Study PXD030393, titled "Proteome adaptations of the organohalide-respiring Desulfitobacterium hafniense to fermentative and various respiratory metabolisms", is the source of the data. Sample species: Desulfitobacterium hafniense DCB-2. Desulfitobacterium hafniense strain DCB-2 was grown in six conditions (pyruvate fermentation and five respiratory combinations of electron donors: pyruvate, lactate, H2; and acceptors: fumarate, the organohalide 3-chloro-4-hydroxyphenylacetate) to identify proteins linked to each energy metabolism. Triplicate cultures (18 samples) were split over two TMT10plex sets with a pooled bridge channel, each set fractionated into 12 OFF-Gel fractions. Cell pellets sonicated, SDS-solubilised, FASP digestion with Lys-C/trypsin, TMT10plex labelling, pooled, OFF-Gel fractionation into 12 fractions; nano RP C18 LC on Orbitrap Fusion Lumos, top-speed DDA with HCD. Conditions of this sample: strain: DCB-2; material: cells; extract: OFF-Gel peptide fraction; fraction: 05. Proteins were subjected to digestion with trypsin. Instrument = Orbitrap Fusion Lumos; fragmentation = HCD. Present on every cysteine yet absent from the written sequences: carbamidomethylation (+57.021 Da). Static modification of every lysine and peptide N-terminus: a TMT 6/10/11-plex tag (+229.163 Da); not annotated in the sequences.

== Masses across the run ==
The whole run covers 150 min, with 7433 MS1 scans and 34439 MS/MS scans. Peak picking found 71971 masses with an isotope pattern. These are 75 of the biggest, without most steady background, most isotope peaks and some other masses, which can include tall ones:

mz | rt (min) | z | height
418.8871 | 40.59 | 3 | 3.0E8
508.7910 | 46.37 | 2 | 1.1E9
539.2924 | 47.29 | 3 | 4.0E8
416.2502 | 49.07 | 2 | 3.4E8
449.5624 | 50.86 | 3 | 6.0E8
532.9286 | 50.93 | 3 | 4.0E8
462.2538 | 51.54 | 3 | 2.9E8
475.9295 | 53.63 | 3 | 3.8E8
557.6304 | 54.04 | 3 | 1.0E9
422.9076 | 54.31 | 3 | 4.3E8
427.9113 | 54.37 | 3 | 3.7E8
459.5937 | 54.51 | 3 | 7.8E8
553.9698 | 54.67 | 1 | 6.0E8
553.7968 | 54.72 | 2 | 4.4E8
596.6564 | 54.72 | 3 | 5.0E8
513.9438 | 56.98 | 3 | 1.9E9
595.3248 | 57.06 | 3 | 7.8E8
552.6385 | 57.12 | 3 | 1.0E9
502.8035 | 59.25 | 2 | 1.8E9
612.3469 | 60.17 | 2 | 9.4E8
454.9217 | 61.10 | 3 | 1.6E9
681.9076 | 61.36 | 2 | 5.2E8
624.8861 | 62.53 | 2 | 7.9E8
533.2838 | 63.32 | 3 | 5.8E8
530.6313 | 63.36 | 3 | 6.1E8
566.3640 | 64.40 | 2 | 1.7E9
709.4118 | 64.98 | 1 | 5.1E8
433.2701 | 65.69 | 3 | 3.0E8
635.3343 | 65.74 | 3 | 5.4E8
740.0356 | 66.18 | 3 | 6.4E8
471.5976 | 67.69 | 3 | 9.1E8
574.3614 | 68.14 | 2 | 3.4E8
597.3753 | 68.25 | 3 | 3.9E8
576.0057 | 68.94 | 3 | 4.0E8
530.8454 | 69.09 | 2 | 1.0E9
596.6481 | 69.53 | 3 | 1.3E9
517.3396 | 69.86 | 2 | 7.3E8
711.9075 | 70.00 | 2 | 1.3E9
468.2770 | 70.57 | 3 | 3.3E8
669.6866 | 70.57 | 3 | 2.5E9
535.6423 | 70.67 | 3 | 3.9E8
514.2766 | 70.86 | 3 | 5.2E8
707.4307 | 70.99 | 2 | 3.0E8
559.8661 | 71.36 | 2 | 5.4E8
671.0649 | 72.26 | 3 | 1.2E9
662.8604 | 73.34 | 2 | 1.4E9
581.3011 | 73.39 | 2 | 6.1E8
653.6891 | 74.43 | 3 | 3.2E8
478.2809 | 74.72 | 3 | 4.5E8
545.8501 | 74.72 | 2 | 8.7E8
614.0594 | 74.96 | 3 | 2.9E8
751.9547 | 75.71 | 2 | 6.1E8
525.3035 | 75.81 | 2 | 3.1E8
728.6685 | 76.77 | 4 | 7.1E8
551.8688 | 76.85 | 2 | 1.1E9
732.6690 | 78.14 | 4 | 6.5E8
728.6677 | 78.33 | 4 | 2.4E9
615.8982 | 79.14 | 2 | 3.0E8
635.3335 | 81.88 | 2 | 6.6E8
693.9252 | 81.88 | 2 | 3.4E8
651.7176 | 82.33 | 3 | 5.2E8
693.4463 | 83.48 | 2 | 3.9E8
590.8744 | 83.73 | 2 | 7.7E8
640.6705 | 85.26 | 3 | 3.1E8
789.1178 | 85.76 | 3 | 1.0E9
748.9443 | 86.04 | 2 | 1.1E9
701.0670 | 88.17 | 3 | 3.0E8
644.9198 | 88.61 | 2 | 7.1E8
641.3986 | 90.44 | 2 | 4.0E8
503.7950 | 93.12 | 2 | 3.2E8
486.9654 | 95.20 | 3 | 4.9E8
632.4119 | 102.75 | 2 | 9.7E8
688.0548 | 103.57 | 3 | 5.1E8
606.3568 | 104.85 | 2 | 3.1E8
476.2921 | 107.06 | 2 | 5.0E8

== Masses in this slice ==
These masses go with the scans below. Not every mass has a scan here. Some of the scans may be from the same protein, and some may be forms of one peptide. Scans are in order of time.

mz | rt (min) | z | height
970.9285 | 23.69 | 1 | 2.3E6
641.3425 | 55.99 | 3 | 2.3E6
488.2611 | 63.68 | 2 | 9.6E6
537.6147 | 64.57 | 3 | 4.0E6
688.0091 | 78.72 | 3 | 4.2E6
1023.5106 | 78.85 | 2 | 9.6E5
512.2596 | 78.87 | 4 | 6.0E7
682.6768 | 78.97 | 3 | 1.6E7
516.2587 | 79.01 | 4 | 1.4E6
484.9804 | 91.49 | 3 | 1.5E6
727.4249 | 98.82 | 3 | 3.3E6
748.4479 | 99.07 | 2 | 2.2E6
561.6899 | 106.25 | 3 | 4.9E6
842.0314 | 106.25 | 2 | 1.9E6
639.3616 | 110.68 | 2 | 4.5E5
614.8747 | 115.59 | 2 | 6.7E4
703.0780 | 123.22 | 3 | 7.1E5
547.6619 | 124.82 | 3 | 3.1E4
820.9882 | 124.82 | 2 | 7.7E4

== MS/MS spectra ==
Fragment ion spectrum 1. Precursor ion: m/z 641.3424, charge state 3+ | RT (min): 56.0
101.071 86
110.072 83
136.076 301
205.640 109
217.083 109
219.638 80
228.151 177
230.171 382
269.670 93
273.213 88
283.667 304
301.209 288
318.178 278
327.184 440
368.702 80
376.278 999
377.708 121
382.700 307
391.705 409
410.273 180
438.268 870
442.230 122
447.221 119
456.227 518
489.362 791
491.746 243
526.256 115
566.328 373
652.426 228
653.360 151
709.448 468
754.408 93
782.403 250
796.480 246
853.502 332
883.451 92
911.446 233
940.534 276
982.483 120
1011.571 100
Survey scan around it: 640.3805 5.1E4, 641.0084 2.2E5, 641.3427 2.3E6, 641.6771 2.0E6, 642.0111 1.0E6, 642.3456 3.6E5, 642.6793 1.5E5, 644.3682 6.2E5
What each peak is:
* 376.28 = y1
* 438.27 = b2
* 489.36 = y2
* 456.23 = b6^2
* 709.45 = y4
* 327.18 = b4^2
* 391.71 = b5^2
* 230.17 = whole tag
* 566.33 = b3
* 853.50 = y6
* 382.70 = b5-18^2
* 283.67 = b3^2
* 136.08 = Y immonium
* 301.21 = b1
* 318.18 = b4-18^2
* 940.53 = y7
* 782.40 = b5
* 796.48 = y5
* 491.75 = b7^2
* 911.45 = b6
* 652.43 = y3
* 410.27 = a2
* 653.36 = b4
* 982.48 = b7
* 447.22 = b6-18^2
* 526.26 = b8-18^2
* 217.08 = SE internal
* 1011.57 = y8
* 754.41 = a5
* 883.45 = a6
* 273.21 = a1
* 101.07 = Q immonium
* 110.07 = H immonium
* 219.64 = b2^2
Best hit: AHQSEEASGSGYIK
Assignment confidence: 0.99

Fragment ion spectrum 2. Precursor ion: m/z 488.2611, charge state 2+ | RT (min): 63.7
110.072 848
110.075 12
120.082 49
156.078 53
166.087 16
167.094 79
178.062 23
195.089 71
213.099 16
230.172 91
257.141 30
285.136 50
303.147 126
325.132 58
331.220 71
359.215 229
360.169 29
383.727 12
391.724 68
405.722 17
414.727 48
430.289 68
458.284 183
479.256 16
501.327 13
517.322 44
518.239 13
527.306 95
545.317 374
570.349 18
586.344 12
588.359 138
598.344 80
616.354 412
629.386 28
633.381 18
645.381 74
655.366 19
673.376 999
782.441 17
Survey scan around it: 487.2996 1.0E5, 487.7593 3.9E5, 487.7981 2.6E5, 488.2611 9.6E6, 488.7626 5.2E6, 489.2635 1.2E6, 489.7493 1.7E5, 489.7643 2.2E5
What each peak is:
* 673.38 = b5
* 110.07 = H immonium
* 616.35 = b4
* 545.32 = b3
* 359.22 = b1
* 458.28 = b2
* 588.36 = a4
* 303.15 = y2
* 527.31 = b3-18
* 230.17 = whole tag
* 598.34 = b4-18
* 167.09 = GH-28 internal
* 645.38 = a5
* 195.09 = GH internal
* 331.22 = a1
* 430.29 = a2
* 285.14 = y2-18
* 120.08 = F immonium
* 517.32 = a3
* 360.17 = y3
* 655.37 = b5-18
* 405.72 = b6^2
* 479.26 = precursor-18^2
* 166.09 = y1
* 518.24 = y5
Best hit: EVSAGHF
Assignment confidence: 0.99

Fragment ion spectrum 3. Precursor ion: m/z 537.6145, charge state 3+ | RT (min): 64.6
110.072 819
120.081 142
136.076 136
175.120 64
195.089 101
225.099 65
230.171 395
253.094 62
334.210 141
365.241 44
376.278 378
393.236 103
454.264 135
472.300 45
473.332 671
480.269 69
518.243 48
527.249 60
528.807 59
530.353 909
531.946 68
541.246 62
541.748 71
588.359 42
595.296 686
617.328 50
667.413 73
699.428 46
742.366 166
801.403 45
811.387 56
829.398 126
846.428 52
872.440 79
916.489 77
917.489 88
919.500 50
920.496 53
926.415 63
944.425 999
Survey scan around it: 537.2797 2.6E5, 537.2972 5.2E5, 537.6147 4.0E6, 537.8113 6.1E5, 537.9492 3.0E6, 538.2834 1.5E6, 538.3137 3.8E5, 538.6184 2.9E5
What each peak is:
* 944.43 = b6
* 530.35 = y3
* 110.07 = H immonium
* 595.30 = b3
* 473.33 = y2
* 230.17 = whole tag
* 376.28 = y1
* 742.37 = b4
* 120.08 = F immonium
* 334.21 = y4^2
* 136.08 = Y immonium
* 829.40 = b5
* 393.24 = b1
* 195.09 = HG internal
* 667.41 = y4
* 541.75 = b7^2+i
* 480.27 = b2
* 225.10 = DH-28 internal
* 926.42 = b6-18
* 253.09 = DH internal
* 541.25 = b7^2
* 811.39 = b5-18
* 801.40 = a5
* 365.24 = a1
Best hit: YSDFSDHGPK
Assignment confidence: 0.99

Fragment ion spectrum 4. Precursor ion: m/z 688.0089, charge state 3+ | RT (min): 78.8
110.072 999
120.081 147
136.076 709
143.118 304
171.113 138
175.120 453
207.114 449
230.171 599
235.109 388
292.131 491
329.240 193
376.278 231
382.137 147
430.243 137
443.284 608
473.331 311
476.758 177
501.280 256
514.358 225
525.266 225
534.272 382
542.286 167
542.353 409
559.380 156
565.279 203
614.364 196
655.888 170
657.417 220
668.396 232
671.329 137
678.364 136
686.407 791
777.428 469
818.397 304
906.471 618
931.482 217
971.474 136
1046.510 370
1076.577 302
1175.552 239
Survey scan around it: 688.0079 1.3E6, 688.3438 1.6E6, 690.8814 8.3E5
What each peak is: nothing assigned
Best hit: no peptide assigned

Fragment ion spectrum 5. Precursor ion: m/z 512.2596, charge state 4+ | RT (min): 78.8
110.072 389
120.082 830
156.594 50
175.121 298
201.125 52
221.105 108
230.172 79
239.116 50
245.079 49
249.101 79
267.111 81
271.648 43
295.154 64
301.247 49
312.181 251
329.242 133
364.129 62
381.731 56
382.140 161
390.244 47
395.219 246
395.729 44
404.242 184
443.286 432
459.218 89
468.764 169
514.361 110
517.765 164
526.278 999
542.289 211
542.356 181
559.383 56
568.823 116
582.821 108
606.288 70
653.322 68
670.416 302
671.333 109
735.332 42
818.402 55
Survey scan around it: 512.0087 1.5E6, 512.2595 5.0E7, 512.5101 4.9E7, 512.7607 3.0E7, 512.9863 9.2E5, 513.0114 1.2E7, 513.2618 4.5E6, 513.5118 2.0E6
What each peak is:
* 526.28 = b7^2
* 120.08 = F immonium
* 443.29 = b2
* 110.07 = H immonium
* 670.42 = b4
* 175.12 = y1
* 312.18 = y2
* 395.22 = y3-64
* 542.29 = y4-64
* 404.24 = b5^2
* 542.36 = b3
* 468.76 = b6^2
* 517.77 = b7-17^2
* 382.14 = HED internal
* 329.24 = b1
* 514.36 = a3
* 671.33 = y5-64
* 582.82 = b8^2
* 459.22 = y3
* 267.11 = HE internal
* 249.10 = HE-18 internal
* 230.17 = whole tag
* 606.29 = y4
* 295.15 = y2-17
* 364.13 = HED-18 internal
* 818.40 = y6-64
* 239.12 = HE-28 internal
* 156.59 = y2^2
* 245.08 = ED internal
* 301.25 = a1
* 395.73 = b5-17^2
* 735.33 = y5
Best hit: VNVQHEDIFEFM(+15.99)HR
Assignment confidence: 0.99

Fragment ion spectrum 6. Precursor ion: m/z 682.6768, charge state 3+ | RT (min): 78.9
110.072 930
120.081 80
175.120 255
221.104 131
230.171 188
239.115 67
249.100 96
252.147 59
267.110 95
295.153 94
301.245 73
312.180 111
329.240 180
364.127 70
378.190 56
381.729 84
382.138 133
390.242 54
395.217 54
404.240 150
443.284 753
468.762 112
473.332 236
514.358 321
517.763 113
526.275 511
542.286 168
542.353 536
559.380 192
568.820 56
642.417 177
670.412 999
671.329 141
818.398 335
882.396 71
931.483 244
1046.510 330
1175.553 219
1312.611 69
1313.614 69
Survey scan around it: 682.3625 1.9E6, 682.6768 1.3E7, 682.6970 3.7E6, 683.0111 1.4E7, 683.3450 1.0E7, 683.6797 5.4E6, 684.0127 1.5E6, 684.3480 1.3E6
Same neutral mass as scan 5, in a different charge state and at about the same time. Recurring here: that scan's b2, b3, b4, b5^2, b6^2, b7^2, y1 and y2.
What each peak is:
* 670.41 = b4
* 110.07 = H immonium
* 443.28 = b2
* 542.35 = b3
* 526.28 = b7^2
* 818.40 = y6-64
* 1046.51 = y8-64
* 514.36 = a3
* 175.12 = y1
* 931.48 = y7-64
* 1175.55 = y9-64
* 230.17 = whole tag
* 329.24 = b1
* 642.42 = a4
* 542.29 = y4-64
* 404.24 = b5^2
* 671.33 = y5-64
* 382.14 = HED internal
* 517.76 = b7-17^2
* 468.76 = b6^2
* 312.18 = y2
* 249.10 = HE-18 internal
* 267.11 = HE internal
* 295.15 = y2-17
* 120.08 = F immonium
* 301.25 = a1
* 882.40 = y6
* 364.13 = HED-18 internal
* 1313.61 = y10-64+i
* 1312.61 = y10-64
* 239.12 = HE-28 internal
* 395.22 = y3-64
Best hit: VNVQHEDIFEFM(+15.99)HR
Assignment confidence: 0.99

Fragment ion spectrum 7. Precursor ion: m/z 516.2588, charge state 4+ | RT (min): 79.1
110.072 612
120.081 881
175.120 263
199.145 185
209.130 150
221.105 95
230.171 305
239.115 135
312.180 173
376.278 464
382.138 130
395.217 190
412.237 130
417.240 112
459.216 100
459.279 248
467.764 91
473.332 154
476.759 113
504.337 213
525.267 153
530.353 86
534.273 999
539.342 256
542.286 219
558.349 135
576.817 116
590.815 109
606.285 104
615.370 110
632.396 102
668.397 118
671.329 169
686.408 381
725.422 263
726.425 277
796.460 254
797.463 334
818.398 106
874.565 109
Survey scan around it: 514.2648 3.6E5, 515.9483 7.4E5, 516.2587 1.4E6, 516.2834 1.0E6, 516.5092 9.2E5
What each peak is: nothing assigned
Best hit: no reliable match

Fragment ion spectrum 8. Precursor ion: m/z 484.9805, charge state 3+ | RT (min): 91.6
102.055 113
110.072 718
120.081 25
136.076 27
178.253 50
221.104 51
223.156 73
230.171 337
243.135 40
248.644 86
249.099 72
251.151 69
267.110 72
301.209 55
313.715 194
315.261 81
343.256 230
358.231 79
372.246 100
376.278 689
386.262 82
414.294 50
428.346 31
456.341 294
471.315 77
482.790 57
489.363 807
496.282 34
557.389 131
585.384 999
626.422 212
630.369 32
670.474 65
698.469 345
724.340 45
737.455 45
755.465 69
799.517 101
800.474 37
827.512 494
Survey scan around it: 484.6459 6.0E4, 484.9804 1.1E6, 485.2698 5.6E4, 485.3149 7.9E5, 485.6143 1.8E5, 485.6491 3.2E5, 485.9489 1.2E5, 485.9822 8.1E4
What each peak is:
* 585.38 = b3
* 489.36 = y2
* 110.07 = H immonium
* 376.28 = y1
* 827.51 = b5
* 698.47 = b4
* 230.17 = whole tag
* 456.34 = b2
* 343.26 = b1
* 626.42 = y3
* 313.72 = y3^2
* 557.39 = a3
* 102.06 = E immonium
* 799.52 = a5
* 315.26 = a1
* 223.16 = HL-28 internal
* 267.11 = Q(+0.98)H internal
* 755.47 = y4
* 251.15 = HL internal
* 670.47 = a4
* 482.79 = b6^2
* 737.46 = y4-18
* 243.14 = LE internal
* 428.35 = a2
Best hit: LLEIQ(+0.98)HLK
Assignment confidence: 0.99

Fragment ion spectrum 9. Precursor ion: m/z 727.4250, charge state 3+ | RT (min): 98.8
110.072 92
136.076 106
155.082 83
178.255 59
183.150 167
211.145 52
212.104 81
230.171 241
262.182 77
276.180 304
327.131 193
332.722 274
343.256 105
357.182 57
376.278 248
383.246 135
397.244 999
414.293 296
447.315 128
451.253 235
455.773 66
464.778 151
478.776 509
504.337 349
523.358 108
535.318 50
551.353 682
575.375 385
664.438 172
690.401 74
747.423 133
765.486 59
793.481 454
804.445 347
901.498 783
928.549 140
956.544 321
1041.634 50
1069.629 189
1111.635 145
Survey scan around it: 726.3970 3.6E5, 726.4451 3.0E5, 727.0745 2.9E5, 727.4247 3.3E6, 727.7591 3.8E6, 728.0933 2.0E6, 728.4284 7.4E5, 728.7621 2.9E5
What each peak is:
* 397.24 = b5^2
* 901.50 = y8
* 551.35 = b3
* 478.78 = b6^2
* 793.48 = b5
* 575.38 = y4
* 504.34 = y3
* 804.45 = y7
* 956.54 = b6
* 276.18 = b3^2
* 414.29 = b2
* 332.72 = b4^2
* 376.28 = y1
* 230.17 = whole tag
* 451.25 = y8^2
* 327.13 = PGGD internal
* 1069.63 = b7
* 664.44 = b4
* 183.15 = LP-28 internal
* 1111.64 = y10
* 928.55 = a6
* 747.42 = y6
* 447.32 = y2
* 523.36 = a3
* 136.08 = Y immonium
* 343.26 = b1
* 110.07 = H immonium
* 155.08 = PG internal
* 212.10 = PGG internal
* 690.40 = y5
* 765.49 = a5
* 211.15 = LP internal
* 535.32 = b7^2
* 1041.63 = a7
Best hit: LAHLEYLPLPGGDAGAK
Assignment confidence: 0.99

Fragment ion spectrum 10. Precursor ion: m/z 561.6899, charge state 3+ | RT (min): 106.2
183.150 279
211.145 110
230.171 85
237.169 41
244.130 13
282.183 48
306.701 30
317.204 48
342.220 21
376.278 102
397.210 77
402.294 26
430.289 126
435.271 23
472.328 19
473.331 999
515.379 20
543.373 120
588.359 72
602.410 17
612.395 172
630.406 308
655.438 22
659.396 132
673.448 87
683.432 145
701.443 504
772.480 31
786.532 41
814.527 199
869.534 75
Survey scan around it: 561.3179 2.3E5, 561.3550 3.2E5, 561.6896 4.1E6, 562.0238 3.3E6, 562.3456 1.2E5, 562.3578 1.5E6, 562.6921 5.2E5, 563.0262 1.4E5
What each peak is:
* 473.33 = y2
* 701.44 = b5
* 630.41 = b4
* 183.15 = IP-28 internal
* 814.53 = b6
* 612.40 = b4-18
* 683.43 = b5-18
* 659.40 = y4
* 430.29 = b2
* 543.37 = b3
* 211.15 = IP internal
* 376.28 = y1
* 673.45 = a5
* 230.17 = whole tag
* 397.21 = PIAD internal
* 869.53 = y6
* 588.36 = y3
* 282.18 = AIP internal
* 317.20 = b1
* 237.17 = y2^2
* 786.53 = a6
* 772.48 = y5
* 402.29 = a2
* 435.27 = y6^2
* 515.38 = a3
* 602.41 = a4
Best hit: SLISAIPIADPK
Assignment confidence: 0.99

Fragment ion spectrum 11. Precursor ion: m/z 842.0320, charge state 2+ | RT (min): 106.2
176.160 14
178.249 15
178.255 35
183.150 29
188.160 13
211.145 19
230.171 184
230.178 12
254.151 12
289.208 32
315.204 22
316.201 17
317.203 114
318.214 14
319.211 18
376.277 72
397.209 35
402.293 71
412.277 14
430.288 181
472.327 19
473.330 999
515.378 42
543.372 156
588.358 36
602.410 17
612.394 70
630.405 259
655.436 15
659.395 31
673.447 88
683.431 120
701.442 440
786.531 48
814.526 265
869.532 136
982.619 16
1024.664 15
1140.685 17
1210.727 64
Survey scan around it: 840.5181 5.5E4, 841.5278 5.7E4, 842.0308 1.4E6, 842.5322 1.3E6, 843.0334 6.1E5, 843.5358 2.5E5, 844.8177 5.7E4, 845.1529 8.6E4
The same neutral mass as scan 10, in a different charge state and at about the same time. Shared peaks include scan 10's b4, b5, b6, y1, y2, y3, y4 and y6.
What each peak is:
* 473.33 = y2
* 701.44 = b5
* 814.53 = b6
* 630.41 = b4
* 230.17 = whole tag
* 430.29 = b2
* 543.37 = b3
* 869.53 = y6
* 683.43 = b5-18
* 317.20 = b1
* 673.45 = a5
* 376.28 = y1
* 402.29 = a2
* 612.39 = b4-18
* 1210.73 = b10
* 786.53 = a6
* 515.38 = a3
* 588.36 = y3
* 397.21 = PIAD internal
* 289.21 = a1
* 659.40 = y4
* 183.15 = IP-28 internal
* 211.15 = IP internal
* 602.41 = a4
* 1140.69 = y9
* 982.62 = y7
* 1024.66 = b8
* 412.28 = b2-18
Best hit: SLISAIPIADPK
Assignment confidence: 0.99

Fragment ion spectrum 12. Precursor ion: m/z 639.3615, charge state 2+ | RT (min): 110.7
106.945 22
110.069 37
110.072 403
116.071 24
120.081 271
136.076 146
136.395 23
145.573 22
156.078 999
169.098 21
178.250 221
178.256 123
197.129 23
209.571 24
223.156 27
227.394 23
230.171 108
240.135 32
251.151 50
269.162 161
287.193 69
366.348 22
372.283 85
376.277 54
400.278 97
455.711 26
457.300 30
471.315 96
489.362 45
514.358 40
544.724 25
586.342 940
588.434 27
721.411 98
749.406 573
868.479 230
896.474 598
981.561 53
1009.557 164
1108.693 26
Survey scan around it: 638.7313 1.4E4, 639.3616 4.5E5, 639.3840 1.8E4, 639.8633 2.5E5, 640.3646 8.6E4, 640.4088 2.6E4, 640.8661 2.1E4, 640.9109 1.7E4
What each peak is:
* 156.08 = y1
* 586.34 = b4
* 896.47 = b6
* 749.41 = b5
* 110.07 = H immonium
* 120.08 = F immonium
* 868.48 = a6
* 1009.56 = b7
* 269.16 = y2
* 136.08 = Y immonium
* 230.17 = whole tag
* 721.41 = a5
* 400.28 = b2
* 471.32 = b3
* 372.28 = a2
* 287.19 = b1
* 981.56 = a7
* 251.15 = y2-18
Best hit: GIADYFLLH
Assignment confidence: 0.99

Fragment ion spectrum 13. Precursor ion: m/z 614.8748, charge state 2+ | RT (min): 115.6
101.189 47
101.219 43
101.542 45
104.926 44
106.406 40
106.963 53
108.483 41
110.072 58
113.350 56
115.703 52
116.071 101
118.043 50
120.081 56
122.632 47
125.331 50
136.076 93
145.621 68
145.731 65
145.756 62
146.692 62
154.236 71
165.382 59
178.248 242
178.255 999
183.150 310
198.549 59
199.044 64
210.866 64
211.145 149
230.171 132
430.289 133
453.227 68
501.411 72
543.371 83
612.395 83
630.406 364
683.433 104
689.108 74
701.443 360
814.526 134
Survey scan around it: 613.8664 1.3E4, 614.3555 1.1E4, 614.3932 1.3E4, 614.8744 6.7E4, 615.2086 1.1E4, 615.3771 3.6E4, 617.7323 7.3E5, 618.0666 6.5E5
Relative to scan 10, this peptide measures about 454.31 Da lighter. The peaks in common include that scan's b2, b3, b4, b5 and b6.
What each peak is:
* 630.41 = b4
* 701.44 = b5
* 814.53 = b6
* 430.29 = b2
* 230.17 = whole tag
* 683.43 = b5-18
* 543.37 = b3
* 612.40 = b4-18
Best hit: SLISAIPIAD
Assignment confidence: 0.99

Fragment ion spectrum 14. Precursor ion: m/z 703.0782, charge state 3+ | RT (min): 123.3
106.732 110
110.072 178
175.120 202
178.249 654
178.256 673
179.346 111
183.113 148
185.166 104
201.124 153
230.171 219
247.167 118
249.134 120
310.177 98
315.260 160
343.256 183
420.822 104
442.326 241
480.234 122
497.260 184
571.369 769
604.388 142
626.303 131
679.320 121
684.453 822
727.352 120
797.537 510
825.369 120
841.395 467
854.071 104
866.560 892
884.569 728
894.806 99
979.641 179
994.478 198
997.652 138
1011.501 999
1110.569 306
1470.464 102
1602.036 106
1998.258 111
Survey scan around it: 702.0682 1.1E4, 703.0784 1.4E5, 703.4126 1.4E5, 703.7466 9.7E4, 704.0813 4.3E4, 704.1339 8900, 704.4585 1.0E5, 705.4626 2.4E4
What each peak is:
* 1011.50 = y9
* 866.56 = b6-18
* 684.45 = b4
* 571.37 = b3
* 884.57 = b6
* 797.54 = b5
* 841.40 = y7
* 1110.57 = y10
* 442.33 = b2
* 230.17 = whole tag
* 175.12 = y1
* 994.48 = y9-17
* 497.26 = y4
* 343.26 = b1
* 979.64 = b7-18
* 110.07 = H immonium
* 315.26 = a1
* 201.12 = LS internal
* 183.11 = LS-18 internal
* 997.65 = b7
* 626.30 = y5
* 480.23 = y4-17
* 249.13 = y4^2
* 727.35 = y6
Best hit: IVELLSLVGLNTEHANR
Assignment confidence: 0.99

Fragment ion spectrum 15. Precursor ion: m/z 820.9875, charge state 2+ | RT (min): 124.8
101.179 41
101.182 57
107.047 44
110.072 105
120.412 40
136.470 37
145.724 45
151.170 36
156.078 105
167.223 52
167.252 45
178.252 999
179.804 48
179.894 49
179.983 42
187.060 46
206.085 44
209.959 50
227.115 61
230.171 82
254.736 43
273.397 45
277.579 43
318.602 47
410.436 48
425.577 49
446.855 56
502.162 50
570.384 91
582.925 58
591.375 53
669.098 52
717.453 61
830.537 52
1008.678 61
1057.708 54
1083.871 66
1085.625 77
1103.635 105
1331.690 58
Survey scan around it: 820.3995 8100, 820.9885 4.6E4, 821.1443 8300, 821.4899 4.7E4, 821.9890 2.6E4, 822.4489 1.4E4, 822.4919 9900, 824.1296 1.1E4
What each peak is:
* 110.07 = H immonium
* 1103.64 = b8
* 156.08 = y1
* 570.38 = b3
* 230.17 = whole tag
* 1085.63 = b8-18
* 227.12 = y2
* 717.45 = b4
* 830.54 = b5
Best hit: ILNFIEGSVLVAH
Assignment confidence: 0.99

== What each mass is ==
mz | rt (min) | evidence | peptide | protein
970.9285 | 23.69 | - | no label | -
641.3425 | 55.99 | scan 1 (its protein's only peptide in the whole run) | AHQSEEASGSGYIK | Flavocytochrome c (B8FRM4) (rests on one peptide)
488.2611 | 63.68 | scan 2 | EVSAGHF | Oligopeptide/dipeptide ABC transporter, ATPase subunit (B8FZX9)
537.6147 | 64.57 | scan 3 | YSDFSDHGPK | polC
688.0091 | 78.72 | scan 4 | no label | -
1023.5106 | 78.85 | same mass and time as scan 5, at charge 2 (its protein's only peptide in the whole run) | VNVQHEDIFEFM(+15.99)HR | UPF0237 protein Dhaf_1126 (B8FZW2) (rests on one peptide)
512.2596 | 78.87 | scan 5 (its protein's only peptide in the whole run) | VNVQHEDIFEFM(+15.99)HR | UPF0237 protein Dhaf_1126 (B8FZW2) (rests on one peptide)
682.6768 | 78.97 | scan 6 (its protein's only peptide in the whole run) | VNVQHEDIFEFM(+15.99)HR | UPF0237 protein Dhaf_1126 (B8FZW2) (rests on one peptide)
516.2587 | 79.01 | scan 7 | no label | -
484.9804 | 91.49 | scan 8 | LLEIQ(+0.98)HLK | Oligopeptide/dipeptide ABC transporter, ATPase subunit (B8FZX9)
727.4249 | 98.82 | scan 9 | LAHLEYLPLPGGDAGAK | Carbamoyltransferase (B8FQW6)
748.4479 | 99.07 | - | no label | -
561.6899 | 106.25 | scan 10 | SLISAIPIADPK | Oligopeptide/dipeptide ABC transporter, ATPase subunit (B8FZX9)
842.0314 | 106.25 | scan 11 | SLISAIPIADPK | Oligopeptide/dipeptide ABC transporter, ATPase subunit (B8FZX9)
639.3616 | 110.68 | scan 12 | GIADYFLLH | Carbamoyltransferase (B8FQW6)
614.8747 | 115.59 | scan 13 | SLISAIPIAD | Oligopeptide/dipeptide ABC transporter, ATPase subunit (B8FZX9)
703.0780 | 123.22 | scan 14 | IVELLSLVGLNTEHANR | Oligopeptide/dipeptide ABC transporter, ATPase subunit (B8FZX9)
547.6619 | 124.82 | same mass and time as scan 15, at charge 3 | ILNFIEGSVLVAH | polC
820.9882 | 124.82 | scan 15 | ILNFIEGSVLVAH | polC

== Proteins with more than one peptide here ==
- Scans 2, 8, 10, 11, 13 and 14: 5 peptides of Oligopeptide/dipeptide ABC transporter, ATPase subunit (Dhaf_3017, B8FZX9). These scans cover residues 7-14, 134-150, 253-264 and 310-316 of its 326 residues.
- Scans 3 and 15: 2 peptides of DNA polymerase III PolC-type (polC, B8FYI4). These scans cover residues 496-508 and 920-929 of its 1447 residues.
- Scans 9 and 12: 2 peptides of Carbamoyltransferase (Dhaf_3636, B8FQW6). These scans cover residues 344-352 and 528-544 of its 758 residues.